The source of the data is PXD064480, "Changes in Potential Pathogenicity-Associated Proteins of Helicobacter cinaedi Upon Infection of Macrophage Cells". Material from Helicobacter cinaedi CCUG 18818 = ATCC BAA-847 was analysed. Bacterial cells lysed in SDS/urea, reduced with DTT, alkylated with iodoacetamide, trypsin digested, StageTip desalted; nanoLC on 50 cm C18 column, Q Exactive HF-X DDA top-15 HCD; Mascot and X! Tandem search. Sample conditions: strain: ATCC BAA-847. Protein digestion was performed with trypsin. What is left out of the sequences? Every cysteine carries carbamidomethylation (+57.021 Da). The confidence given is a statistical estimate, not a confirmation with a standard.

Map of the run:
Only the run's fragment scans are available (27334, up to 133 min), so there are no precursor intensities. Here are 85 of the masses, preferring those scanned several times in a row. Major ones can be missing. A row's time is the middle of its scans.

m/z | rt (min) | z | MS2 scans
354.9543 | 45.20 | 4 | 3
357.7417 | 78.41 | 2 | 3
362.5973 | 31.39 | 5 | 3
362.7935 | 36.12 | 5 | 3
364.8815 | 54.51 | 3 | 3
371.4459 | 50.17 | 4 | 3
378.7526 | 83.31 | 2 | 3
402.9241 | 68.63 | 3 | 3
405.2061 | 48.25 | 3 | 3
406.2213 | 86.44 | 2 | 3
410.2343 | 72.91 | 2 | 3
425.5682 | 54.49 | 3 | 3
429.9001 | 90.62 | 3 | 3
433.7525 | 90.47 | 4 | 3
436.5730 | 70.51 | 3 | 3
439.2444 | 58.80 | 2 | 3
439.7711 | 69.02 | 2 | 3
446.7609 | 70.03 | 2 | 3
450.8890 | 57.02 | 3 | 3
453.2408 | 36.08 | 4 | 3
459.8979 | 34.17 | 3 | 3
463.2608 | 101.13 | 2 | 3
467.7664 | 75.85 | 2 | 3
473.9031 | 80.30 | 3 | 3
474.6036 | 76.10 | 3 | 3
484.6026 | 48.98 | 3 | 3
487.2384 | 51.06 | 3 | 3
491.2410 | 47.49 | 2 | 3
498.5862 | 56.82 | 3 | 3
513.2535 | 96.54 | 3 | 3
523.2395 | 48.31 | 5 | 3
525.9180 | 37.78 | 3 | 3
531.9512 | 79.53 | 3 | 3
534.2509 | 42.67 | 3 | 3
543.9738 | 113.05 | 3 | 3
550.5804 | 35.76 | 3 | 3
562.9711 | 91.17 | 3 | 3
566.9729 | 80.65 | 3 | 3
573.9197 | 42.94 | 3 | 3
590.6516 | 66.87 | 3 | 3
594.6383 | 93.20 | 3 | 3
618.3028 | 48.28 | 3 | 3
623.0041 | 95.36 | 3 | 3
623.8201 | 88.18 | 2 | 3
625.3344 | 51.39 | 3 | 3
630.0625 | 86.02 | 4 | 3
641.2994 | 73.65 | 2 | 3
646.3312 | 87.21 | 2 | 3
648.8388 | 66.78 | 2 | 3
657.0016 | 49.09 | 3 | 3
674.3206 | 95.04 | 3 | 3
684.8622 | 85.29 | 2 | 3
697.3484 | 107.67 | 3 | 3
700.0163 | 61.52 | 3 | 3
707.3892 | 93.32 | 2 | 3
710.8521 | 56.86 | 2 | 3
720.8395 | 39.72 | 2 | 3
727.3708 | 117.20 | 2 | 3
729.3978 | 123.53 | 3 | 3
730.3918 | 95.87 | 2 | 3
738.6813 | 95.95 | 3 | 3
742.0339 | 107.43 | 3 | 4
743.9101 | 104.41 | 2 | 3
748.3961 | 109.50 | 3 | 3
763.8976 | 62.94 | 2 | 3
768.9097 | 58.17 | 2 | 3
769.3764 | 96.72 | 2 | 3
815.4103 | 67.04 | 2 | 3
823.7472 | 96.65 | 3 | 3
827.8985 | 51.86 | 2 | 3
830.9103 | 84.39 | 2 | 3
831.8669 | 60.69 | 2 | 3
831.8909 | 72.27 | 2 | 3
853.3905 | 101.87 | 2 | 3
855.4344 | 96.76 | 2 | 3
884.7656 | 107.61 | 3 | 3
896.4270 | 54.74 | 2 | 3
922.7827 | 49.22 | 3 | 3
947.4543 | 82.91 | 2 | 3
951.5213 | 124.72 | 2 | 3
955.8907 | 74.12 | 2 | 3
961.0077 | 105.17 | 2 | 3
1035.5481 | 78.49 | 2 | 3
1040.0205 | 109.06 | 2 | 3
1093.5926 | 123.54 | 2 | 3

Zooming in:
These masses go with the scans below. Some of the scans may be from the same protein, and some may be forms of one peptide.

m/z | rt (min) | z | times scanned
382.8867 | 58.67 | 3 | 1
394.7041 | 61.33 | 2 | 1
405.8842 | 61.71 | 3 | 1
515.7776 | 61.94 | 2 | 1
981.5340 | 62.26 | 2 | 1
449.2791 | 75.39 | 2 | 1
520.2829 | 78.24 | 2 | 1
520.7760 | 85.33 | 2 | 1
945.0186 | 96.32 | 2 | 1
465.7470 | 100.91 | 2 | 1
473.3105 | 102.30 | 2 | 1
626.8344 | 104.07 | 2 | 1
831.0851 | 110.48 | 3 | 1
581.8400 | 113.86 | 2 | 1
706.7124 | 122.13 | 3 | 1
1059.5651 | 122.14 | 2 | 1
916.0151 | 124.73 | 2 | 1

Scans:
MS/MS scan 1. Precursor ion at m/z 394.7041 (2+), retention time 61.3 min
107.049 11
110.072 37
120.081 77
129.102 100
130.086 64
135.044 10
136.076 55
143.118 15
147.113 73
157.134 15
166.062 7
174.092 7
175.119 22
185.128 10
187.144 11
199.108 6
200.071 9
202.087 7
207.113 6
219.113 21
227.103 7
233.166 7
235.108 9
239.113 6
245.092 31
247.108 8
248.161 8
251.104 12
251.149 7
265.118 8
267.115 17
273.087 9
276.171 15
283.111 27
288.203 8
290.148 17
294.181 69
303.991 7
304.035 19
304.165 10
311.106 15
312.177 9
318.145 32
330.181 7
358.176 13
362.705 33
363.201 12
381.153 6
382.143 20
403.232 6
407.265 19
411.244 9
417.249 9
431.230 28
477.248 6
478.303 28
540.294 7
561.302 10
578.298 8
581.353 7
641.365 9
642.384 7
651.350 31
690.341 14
Assignment: no peptide assigned

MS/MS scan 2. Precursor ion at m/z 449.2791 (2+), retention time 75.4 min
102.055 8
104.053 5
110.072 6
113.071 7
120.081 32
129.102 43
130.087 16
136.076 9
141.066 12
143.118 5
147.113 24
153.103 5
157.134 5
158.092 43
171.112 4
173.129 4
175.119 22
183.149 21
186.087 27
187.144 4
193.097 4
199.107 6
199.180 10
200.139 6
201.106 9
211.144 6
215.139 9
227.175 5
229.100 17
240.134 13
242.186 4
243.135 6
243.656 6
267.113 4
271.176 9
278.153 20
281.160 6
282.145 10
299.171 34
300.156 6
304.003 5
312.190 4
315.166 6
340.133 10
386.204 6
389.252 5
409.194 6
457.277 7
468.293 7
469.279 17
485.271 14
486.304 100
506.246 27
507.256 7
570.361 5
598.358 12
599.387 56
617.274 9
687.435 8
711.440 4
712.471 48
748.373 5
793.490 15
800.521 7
Assignment: NALLPTIR (99%)
From: DNA polymerase III subunit delta (holB, A0AAI8MLP1)
Matched peaks: 158.092 a2; 171.112 int(PT-CO); 175.119 y1; 183.149 int(LP-CO); 186.087 b2; 187.144 int(TI-CO); 199.107 int(PT); 199.180 int(LL-CO); 211.144 int(LP); 215.139 int(TI); 227.175 int(LL); 243.656 y4 2+; 271.176 a3; 281.160 b3-H2O; 282.145 b3-NH3; 299.171 b3; 312.190 int(LPT); 389.252 y3; 468.293 y4-H2O; 469.279 y4-NH3; 486.304 y4; 599.387 y5; 712.471 y6

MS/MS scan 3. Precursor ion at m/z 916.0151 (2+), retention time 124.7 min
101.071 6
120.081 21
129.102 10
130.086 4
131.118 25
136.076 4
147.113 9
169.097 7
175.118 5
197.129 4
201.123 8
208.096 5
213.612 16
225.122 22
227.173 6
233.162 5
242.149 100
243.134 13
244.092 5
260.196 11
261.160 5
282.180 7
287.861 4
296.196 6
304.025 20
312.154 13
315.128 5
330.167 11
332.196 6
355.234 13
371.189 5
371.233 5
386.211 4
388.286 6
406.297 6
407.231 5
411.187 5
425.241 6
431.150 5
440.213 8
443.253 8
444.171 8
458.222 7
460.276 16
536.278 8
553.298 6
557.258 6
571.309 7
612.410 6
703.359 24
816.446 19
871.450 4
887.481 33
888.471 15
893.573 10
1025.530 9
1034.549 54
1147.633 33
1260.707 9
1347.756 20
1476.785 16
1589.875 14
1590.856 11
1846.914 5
Assignment: LQIESLLFALNEAEIK (99%)
From: DNA polymerase III subunit delta (holB, A0AAI8MLP1)
Matched peaks: 101.071 Q immonium; 120.081 F immonium; 129.102 y1-H2O; 130.086 y1-NH3; 147.113 y1; 201.123 int(SL); 225.122 b2-NH3; 227.173 int(LL); 233.162 int(LF-CO); 242.149 b2; 243.134 int(IE); 244.092 int(NE); 260.196 y2; 261.160 int(LF); 312.154 int(IES-H2O); 315.128 int(NEA); 330.167 int(IES); 332.196 int(LFA); 355.234 b3; 371.189 int(QIE); 443.253 y4-NH3; 444.171 int(NEAE); 458.222 int(QIES); 460.276 y4; 553.298 b5-H2O; 571.309 b5; 703.359 y6; 816.446 y7; 887.481 y8; 1034.549 y9; 1147.633 y10; 1260.707 y11; 1347.756 y12; 1476.785 y13; 1589.875 y14

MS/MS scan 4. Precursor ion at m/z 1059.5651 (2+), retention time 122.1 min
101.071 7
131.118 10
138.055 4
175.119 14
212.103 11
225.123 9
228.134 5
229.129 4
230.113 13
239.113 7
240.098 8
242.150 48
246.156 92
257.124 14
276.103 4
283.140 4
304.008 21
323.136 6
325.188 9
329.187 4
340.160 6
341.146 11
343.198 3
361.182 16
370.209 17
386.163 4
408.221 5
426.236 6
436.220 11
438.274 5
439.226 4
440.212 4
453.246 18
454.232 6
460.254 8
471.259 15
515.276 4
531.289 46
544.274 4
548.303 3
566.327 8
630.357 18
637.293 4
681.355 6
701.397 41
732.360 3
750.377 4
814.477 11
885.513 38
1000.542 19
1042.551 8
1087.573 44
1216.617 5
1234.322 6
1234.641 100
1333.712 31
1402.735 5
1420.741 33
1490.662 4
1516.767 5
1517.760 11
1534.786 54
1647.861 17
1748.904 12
Assignment: IQQTLNSVFSDAIAVAVDAR (99%)
From: Flagellar P-ring protein (flgI, A0AAI8QGM7)
Matched peaks: 101.071 Q immonium; 175.119 y1; 212.103 int(QT-H2O); 225.123 b2-NH3; 228.134 int(LN); 229.129 y2-NH3; 230.113 int(QT); 242.150 b2; 246.156 y2; 257.124 int(QQ); 325.188 int(QTL-H2O); 343.198 int(QTL); 361.182 y3; 370.209 b3; 453.246 b4-H2O; 454.232 b4-NH3; 460.254 y4; 471.259 b4; 531.289 y5; 566.327 b5-H2O; 630.357 y6; 681.355 b6-NH3; 701.397 y7; 814.477 y8; 885.513 y9; 1000.542 y10; 1087.573 y11; 1234.641 y12; 1333.712 y13; 1402.735 y14-H2O; 1420.741 y14; 1516.767 y15-H2O; 1517.760 y15-NH3; 1534.786 y15; 1647.861 y16; 1748.904 y17

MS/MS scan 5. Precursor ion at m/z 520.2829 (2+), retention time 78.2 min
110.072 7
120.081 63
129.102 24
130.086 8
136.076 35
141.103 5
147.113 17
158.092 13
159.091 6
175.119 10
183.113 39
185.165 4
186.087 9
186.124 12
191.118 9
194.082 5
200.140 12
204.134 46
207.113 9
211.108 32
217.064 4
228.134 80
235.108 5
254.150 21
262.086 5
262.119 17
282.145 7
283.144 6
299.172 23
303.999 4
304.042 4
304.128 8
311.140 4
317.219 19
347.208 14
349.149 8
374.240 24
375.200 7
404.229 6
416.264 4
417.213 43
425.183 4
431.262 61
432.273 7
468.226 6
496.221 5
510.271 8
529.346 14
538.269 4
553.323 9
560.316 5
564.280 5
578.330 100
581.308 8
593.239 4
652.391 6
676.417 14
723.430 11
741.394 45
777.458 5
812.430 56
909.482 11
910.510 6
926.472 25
Assignment: LNAYFGGLGK (99%)
From: Peptidase, M48 family (HCCG_01729, A0ABN0BC93)
Matched peaks: 120.081 F immonium; 129.102 y1-H2O; 130.086 y1-NH3; 136.076 Y immonium; 147.113 y1; 158.092 int(NA-CO); 186.087 int(NA); 186.124 y2-H2O; 200.140 a2; 204.134 y2; 207.113 int(AY-CO); 211.108 b2-NH3; 228.134 b2; 235.108 int(AY); 262.119 int(FGG); 282.145 b3-NH3; 283.144 int(YF-CO); 299.172 b3; 311.140 int(YF); 317.219 y3; 349.149 int(NAY); 374.240 y4; 375.200 int(FGGL); 425.183 int(YFGG); 431.262 y5; 496.221 int(NAYF); 578.330 y6; 741.394 y7; 812.430 y8; 926.472 y9

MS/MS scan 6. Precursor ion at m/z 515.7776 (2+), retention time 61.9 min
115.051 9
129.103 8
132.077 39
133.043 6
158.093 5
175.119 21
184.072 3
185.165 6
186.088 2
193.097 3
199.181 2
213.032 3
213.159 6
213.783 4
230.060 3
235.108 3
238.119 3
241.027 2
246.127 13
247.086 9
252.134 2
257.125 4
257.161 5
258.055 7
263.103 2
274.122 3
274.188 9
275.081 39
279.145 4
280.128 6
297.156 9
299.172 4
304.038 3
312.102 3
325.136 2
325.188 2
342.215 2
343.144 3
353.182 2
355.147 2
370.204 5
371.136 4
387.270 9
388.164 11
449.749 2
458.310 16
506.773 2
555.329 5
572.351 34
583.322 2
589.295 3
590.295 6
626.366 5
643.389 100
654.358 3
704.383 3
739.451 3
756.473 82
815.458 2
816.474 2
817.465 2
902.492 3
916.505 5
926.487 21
Assignment: NCLANALVR (99%)
From: Peptidase, M48 family (HCCG_01729, A0ABN0BC93)
Matched peaks: 133.043 C(cam) immonium; 158.093 y1-NH3; 175.119 y1; 185.165 int(LV-CO); 186.088 int(AN); 213.159 int(LV); 246.127 int(CL-CO); 247.086 a2; 257.125 int(ANA); 257.161 y2-NH3; 258.055 b2-NH3; 274.122 int(CL); 274.188 y2; 275.081 b2; 299.172 int(LAN); 371.136 b3-NH3; 387.270 y3; 388.164 b3; 458.310 y4; 506.773 precursor-H2O 2+; 555.329 y5-NH3; 572.351 y5; 626.366 y6-NH3; 643.389 y6; 739.451 y7-NH3; 756.473 y7; 916.505 y8

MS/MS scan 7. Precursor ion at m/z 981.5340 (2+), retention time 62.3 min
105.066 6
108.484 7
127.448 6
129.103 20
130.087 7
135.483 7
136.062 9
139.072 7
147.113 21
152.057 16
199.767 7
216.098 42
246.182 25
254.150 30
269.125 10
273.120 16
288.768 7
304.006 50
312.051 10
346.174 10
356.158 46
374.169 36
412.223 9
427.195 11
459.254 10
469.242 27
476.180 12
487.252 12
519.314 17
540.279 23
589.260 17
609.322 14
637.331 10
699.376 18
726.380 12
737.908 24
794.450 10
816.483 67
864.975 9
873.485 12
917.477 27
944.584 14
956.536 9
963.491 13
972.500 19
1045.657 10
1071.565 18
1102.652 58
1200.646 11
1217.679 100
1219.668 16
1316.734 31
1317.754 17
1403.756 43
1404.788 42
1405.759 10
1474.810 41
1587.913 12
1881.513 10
Assignment: SQGTIASVN[Deamidated]GTKPTVSSVVK isolated at M+1 (90%)
From: Flagellar P-ring protein (flgI, A0AAI8QGM7)
Matched peaks: 129.103 y1-H2O; 130.087 y1-NH3; 147.113 y1; 216.098 b2; 246.182 y2; 273.120 b3; 346.174 a4; 356.158 b4-H2O; 374.169 b4; 459.254 a5; 469.242 b5-H2O; 487.252 b5; 519.314 y5; 540.279 b6-H2O; 726.380 b8-H2O; 737.908 y15 2+; 794.450 y16 2+; 816.483 y8; 864.975 y18-NH3 2+; 873.485 y18 2+; 944.584 y9; 1102.652 y11; 1200.646 y12-NH3; 1217.679 y12; 1316.734 y13; 1403.756 y14; 1474.810 y15; 1587.913 y16

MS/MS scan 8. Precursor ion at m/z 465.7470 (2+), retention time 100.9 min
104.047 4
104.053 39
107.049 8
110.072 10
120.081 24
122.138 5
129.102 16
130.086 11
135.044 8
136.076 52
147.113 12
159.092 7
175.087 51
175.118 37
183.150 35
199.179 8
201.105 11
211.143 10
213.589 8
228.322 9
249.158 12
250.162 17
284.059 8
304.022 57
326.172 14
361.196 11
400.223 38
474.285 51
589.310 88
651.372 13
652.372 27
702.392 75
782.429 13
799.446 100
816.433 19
Assignment: MPLDLWR (99%)
From: Periplasmic protein (HCBAA847_1445, A0AAI8MMY3)
Matched peaks: 104.053 M immonium; 159.092 W immonium; 175.118 y1; 183.150 int(PL-CO); 201.105 a2; 211.143 int(PL); 326.172 int(PLD); 361.196 y2; 400.223 y6 2+; 474.285 y3; 589.310 y4; 702.392 y5; 782.429 y6-NH3; 799.446 y6

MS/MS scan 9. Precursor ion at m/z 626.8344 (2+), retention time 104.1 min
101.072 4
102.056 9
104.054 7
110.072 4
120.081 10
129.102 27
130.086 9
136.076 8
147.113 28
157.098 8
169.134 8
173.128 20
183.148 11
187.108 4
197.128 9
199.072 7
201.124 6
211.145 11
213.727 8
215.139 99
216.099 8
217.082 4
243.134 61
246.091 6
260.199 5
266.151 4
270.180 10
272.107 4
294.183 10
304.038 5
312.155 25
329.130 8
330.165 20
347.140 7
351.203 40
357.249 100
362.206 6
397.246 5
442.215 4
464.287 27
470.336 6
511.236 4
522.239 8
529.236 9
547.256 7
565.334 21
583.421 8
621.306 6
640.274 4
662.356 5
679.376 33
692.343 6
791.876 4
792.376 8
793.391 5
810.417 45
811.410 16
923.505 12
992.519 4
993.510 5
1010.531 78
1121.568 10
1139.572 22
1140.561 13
Assignment: IESLMNTIGFK (99%)
From: Peptidase, M48 family (HCCG_01729, A0ABN0BC93)
Matched peaks: 102.056 E immonium; 104.054 M immonium; 120.081 F immonium; 129.102 y1-H2O; 130.086 y1-NH3; 147.113 y1; 173.128 int(SL-CO); 199.072 int(ES-H2O); 201.124 int(SL); 215.139 a2; 216.099 int(NT); 217.082 int(ES); 243.134 b2; 246.091 int(MN); 294.183 y2; 312.155 b3-H2O; 329.130 int(MNT-H2O); 330.165 b3; 347.140 int(MNT); 351.203 y3; 464.287 y4; 565.334 y5; 662.356 y6-NH3; 679.376 y6; 793.391 y7-NH3; 810.417 y7; 923.505 y8; 992.519 y9-H2O; 993.510 y9-NH3; 1010.531 y9; 1121.568 y10-H2O; 1139.572 y10

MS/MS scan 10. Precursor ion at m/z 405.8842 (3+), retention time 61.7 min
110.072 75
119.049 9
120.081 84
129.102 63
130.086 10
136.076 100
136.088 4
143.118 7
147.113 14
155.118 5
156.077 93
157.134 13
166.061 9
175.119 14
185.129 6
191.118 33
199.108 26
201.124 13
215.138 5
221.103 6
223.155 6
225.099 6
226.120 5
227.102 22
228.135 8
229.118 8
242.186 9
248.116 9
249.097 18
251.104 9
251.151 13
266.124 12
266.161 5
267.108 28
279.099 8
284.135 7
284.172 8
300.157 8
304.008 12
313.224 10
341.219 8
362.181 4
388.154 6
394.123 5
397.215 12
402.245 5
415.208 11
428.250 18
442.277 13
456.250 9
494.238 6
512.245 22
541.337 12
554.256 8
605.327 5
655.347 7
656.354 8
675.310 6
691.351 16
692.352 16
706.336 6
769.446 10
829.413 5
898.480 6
Assignment: LKALDYDLQH (98%)
From: Peptidase, M48 family (HCCG_01729, A0ABN0BC93)
Matched peaks: 110.072 H immonium; 136.076 Y immonium; 156.077 y1; 242.186 b2; 248.116 y4-NH3 2+; 266.124 y2-H2O; 267.108 y2-NH3; 284.135 y2; 300.157 int(ALD); 313.224 b3; 394.123 int(DYD); 397.215 y3; 428.250 int(KALD); 494.238 y4-H2O; 512.245 y4; 541.337 b5; 675.310 y5

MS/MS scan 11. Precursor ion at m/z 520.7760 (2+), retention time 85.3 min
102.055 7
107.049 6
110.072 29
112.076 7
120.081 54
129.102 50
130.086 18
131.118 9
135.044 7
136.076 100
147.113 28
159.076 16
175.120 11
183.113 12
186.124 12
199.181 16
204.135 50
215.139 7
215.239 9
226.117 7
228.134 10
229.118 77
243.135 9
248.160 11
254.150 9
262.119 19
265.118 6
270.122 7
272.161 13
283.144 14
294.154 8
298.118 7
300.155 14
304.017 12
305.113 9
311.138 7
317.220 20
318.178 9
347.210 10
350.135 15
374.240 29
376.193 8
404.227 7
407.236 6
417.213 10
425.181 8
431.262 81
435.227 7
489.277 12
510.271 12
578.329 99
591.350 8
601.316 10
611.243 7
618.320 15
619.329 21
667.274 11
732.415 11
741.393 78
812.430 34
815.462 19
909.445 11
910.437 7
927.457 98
Against scan 5, the neutral mass is about 0.99 Da heavier. The peaks in common include that scan's y1, y2, y3, y4, y5, y6, y7 and y8. Shifted by that mass: that scan's b2 to 229.118, b3 to 300.155, y9 to 927.457.
Assignment: LN[Deamidated]AYFGGLGK (99%)
From: Peptidase, M48 family (HCCG_01729, A0ABN0BC93)
Matched peaks: 120.081 F immonium; 129.102 y1-H2O; 130.086 y1-NH3; 136.076 Y immonium; 147.113 y1; 186.124 y2-H2O; 204.135 y2; 228.134 int(GGL); 229.118 b2; 262.119 int(FGG); 272.161 a3; 283.144 int(YF-CO); 300.155 b3; 311.138 int(YF); 317.220 y3; 350.135 int(N[Deamidated]AY); 374.240 y4; 425.181 int(YFGG); 431.262 y5; 578.329 y6; 741.393 y7; 812.430 y8; 910.437 y9-NH3; 927.457 y9

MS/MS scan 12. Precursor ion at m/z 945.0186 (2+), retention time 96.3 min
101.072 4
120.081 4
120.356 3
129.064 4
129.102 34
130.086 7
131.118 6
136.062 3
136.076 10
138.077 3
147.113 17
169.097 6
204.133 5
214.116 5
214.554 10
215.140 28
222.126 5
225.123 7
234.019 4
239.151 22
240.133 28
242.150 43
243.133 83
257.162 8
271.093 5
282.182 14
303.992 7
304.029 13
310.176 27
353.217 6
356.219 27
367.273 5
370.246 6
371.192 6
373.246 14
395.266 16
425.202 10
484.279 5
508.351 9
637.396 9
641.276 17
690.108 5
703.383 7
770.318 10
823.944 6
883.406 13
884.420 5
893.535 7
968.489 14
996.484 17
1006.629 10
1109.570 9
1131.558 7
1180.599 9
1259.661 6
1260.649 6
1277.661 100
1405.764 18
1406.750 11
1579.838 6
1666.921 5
Assignment: LELQKPAILLESEDYK (99%)
From: Peptidase, M48 family (HCCG_01729, A0ABN0BC93)
Matched peaks: 101.072 Q immonium; 129.102 y1-H2O; 130.086 y1-NH3; 136.076 Y immonium; 147.113 y1; 169.097 int(PA); 215.140 a2; 225.123 b2-H2O; 242.150 int(LQ); 243.133 b2; 257.162 int(QK); 282.182 int(PAI); 310.176 y2; 356.219 b3; 370.246 int(LQK); 371.192 int(ELQ); 395.266 int(PAIL); 425.202 y3; 484.279 b4; 508.351 int(PAILL); 641.276 y5; 703.383 y12 2+; 770.318 y6; 823.944 y14 2+; 883.406 y7; 893.535 b8; 996.484 y8; 1006.629 b9; 1109.570 y9; 1180.599 y10; 1259.661 y11-H2O; 1260.649 y11-NH3; 1277.661 y11; 1405.764 y12; 1579.838 b14

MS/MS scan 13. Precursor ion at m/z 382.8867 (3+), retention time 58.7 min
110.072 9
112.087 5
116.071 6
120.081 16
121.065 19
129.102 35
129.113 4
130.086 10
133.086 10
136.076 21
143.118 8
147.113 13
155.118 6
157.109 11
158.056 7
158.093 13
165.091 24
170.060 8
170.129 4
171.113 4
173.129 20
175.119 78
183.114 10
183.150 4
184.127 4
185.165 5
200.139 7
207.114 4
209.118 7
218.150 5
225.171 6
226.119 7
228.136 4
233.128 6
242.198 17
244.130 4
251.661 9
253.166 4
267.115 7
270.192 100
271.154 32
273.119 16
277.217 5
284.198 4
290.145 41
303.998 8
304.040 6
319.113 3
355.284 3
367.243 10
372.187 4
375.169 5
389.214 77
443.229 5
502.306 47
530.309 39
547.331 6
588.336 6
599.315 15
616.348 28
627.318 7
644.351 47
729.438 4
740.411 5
Assignment: none found

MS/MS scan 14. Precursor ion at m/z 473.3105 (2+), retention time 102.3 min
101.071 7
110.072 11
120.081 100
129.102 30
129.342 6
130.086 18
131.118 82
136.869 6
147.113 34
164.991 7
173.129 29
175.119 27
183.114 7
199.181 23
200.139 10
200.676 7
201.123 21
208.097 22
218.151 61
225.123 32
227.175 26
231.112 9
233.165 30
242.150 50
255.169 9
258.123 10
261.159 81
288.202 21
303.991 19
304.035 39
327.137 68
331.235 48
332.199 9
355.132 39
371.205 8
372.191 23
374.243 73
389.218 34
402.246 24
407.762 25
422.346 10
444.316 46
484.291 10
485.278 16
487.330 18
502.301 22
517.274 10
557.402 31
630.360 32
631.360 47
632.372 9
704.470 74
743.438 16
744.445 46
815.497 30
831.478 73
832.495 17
Assignment: IQFILIAK (99%)
From: DNA polymerase III subunit delta (holB, A0AAI8MLP1)
Matched peaks: 101.071 Q immonium; 120.081 F immonium; 129.102 y1-H2O; 130.086 y1-NH3; 147.113 y1; 200.139 y2-H2O; 201.123 y2-NH3; 218.151 y2; 225.123 b2-NH3; 242.150 b2; 331.235 y3; 371.205 b3-H2O; 372.191 b3-NH3; 374.243 int(FIL); 389.218 b3; 444.316 y4; 484.291 b4-H2O; 485.278 b4-NH3; 487.330 int(FILI); 502.301 b4; 557.402 y5; 704.470 y6; 815.497 y7-NH3

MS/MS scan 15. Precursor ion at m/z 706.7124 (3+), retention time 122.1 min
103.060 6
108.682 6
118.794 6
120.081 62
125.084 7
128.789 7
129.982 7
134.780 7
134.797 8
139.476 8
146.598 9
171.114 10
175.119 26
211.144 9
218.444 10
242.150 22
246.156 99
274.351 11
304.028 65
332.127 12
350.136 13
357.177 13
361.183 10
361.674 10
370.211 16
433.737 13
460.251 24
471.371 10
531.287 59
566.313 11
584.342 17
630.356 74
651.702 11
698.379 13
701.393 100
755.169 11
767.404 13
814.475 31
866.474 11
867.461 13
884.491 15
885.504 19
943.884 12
The same neutral mass as scan 4, in a different charge state and at about the same time. Shared peaks include that scan's y2, y3, y4, y5, y6, y7, y8 and y9.
Assignment: IQQTLNSVFSDAIAVAVDAR (99%)
From: Flagellar P-ring protein (flgI, A0AAI8QGM7)
Matched peaks: 120.081 F immonium; 171.114 int(AV); 175.119 y1; 242.150 b2; 246.156 y2; 332.127 int(FSD-H2O); 350.136 int(FSD); 357.177 int(AVDA); 361.183 y3; 370.211 b3; 460.251 y4; 531.287 y5; 584.342 b5; 630.356 y6; 698.379 b6; 701.393 y7; 767.404 b7-H2O; 814.475 y8; 866.474 b8-H2O; 867.461 b8-NH3; 884.491 b8; 885.504 y9

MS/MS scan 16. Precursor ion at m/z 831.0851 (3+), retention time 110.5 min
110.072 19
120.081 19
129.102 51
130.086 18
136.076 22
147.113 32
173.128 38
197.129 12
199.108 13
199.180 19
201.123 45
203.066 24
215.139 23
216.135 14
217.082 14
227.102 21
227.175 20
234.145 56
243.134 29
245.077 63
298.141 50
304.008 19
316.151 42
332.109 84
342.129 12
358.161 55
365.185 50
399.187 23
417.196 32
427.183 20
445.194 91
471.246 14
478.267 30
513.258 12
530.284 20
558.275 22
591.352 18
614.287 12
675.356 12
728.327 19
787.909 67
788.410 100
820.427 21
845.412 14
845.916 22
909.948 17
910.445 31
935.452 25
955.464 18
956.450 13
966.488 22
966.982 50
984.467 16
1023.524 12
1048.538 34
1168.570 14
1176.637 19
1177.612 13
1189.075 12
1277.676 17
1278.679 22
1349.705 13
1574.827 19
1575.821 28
Assignment: ISDEILEDPEATKLDNDILMSK isolated at M+2 (99%)
From: Flagellar P-ring protein (flgI, A0AAI8QGM7)
Matched peaks: 129.102 y1-H2O; 130.086 y1-NH3; 147.113 y1; 173.128 a2; 199.108 int(PE-CO); 199.180 int(IL-CO); 201.123 b2; 203.066 int(SD); 215.139 int(EI-CO); 216.135 y2-H2O; 217.082 int(DE-CO); 227.102 int(PE); 227.175 int(IL); 234.145 y2; 243.134 int(EI); 245.077 int(DE); 298.141 b3-H2O; 316.151 b3; 332.109 int(SDE); 342.129 int(EDP); 358.161 int(DEI); 365.185 y3; 399.187 int(PEAT); 417.196 a4; 427.183 b4-H2O; 445.194 b4; 471.246 int(DEIL); 478.267 y4; 530.284 a5; 558.275 b5; 591.352 y5; 787.909 y14 2+; 788.410 y14 2+ iso1; 820.427 y7; 845.412 y15 2+; 845.916 y15 2+ iso1; 909.948 y16 2+; 910.445 y16 2+ iso1; 935.452 y8; 966.488 y17 2+; 966.982 y17 2+ iso1; 1048.538 y9; 1176.637 y10; 1277.676 y11; 1278.679 y11 iso1; 1574.827 y14; 1575.821 y14 iso1

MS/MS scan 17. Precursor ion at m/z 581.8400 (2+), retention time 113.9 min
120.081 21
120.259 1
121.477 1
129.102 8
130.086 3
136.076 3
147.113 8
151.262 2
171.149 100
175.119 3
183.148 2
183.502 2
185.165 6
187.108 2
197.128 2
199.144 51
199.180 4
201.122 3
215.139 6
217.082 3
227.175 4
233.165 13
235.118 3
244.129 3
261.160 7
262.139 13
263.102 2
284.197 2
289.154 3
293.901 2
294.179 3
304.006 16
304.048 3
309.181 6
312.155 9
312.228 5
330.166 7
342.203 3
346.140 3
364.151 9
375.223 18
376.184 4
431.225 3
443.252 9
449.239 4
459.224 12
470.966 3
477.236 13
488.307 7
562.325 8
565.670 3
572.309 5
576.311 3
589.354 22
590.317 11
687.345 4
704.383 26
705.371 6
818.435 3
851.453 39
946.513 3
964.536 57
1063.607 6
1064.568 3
Assignment: VVLFDTLLDK (99%)
From: Peptidase, M48 family (HCCG_01729, A0ABN0BC93)
Matched peaks: 120.081 F immonium; 129.102 y1-H2O; 130.086 y1-NH3; 147.113 y1; 171.149 a2; 197.128 int(TL-H2O); 199.144 b2; 199.180 int(LL-CO); 215.139 int(TL); 217.082 int(DT); 227.175 int(LL); 233.165 int(LF-CO); 244.129 y2-H2O; 261.160 int(LF); 262.139 y2; 263.102 int(FD); 312.155 int(DTL-H2O); 312.228 b3; 330.166 int(DTL); 342.203 int(LLD); 346.140 int(FDT-H2O); 364.151 int(FDT); 375.223 y3; 376.184 int(LFD); 443.252 int(DTLL); 477.236 int(LFDT); 488.307 y4; 589.354 y5; 704.383 y6; 851.453 y7; 964.536 y8; 1063.607 y9

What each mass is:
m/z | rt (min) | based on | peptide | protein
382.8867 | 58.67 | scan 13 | unknown | -
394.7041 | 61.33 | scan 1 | unknown | -
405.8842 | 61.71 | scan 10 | LKALDYDLQH | Peptidase, M48 family (A0ABN0BC93)
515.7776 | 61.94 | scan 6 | NCLANALVR | Peptidase, M48 family (A0ABN0BC93)
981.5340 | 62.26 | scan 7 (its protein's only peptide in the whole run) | SQGTIASVN[Deamidated]GTKPTVSSVVK isolated at M+1 | flgI (rests on one peptide)
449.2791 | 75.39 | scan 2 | NALLPTIR | holB
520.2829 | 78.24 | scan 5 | LNAYFGGLGK | Peptidase, M48 family (A0ABN0BC93)
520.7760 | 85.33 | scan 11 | LN[Deamidated]AYFGGLGK | Peptidase, M48 family (A0ABN0BC93)
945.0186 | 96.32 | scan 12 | LELQKPAILLESEDYK | Peptidase, M48 family (A0ABN0BC93)
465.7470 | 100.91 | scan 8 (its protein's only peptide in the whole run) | MPLDLWR | Periplasmic protein (A0AAI8MMY3) (rests on one peptide)
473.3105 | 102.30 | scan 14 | IQFILIAK | holB
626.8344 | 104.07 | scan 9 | IESLMNTIGFK | Peptidase, M48 family (A0ABN0BC93)
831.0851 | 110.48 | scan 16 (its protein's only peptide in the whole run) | ISDEILEDPEATKLDNDILMSK isolated at M+2 | flgI (rests on one peptide)
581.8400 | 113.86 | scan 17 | VVLFDTLLDK | Peptidase, M48 family (A0ABN0BC93)
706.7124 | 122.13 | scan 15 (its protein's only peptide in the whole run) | IQQTLNSVFSDAIAVAVDAR | flgI (rests on one peptide)
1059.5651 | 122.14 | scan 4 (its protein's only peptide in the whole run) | IQQTLNSVFSDAIAVAVDAR | flgI (rests on one peptide)
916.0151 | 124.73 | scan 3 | LQIESLLFALNEAEIK | holB

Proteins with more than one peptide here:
- Scans 2, 3 and 14: 3 peptides of DNA polymerase III subunit delta (holB, A0AAI8MLP1). These scans cover residues 83-90, 93-100 and 148-163 of its 206 residues.
- Scans 4, 7, 15 and 16: 3 peptides of Flagellar P-ring protein (flgI, A0AAI8QGM7). These scans cover residues 209-228 and 291-332 of its 364 residues.
- Scans 5, 6, 9, 10, 11, 12 and 17: 6 peptides of Peptidase, M48 family (HCCG_01729, A0ABN0BC93). These scans cover residues 40-55, 221-231, 247-256, 260-269, 370-378 and 407-416 of its 416 residues.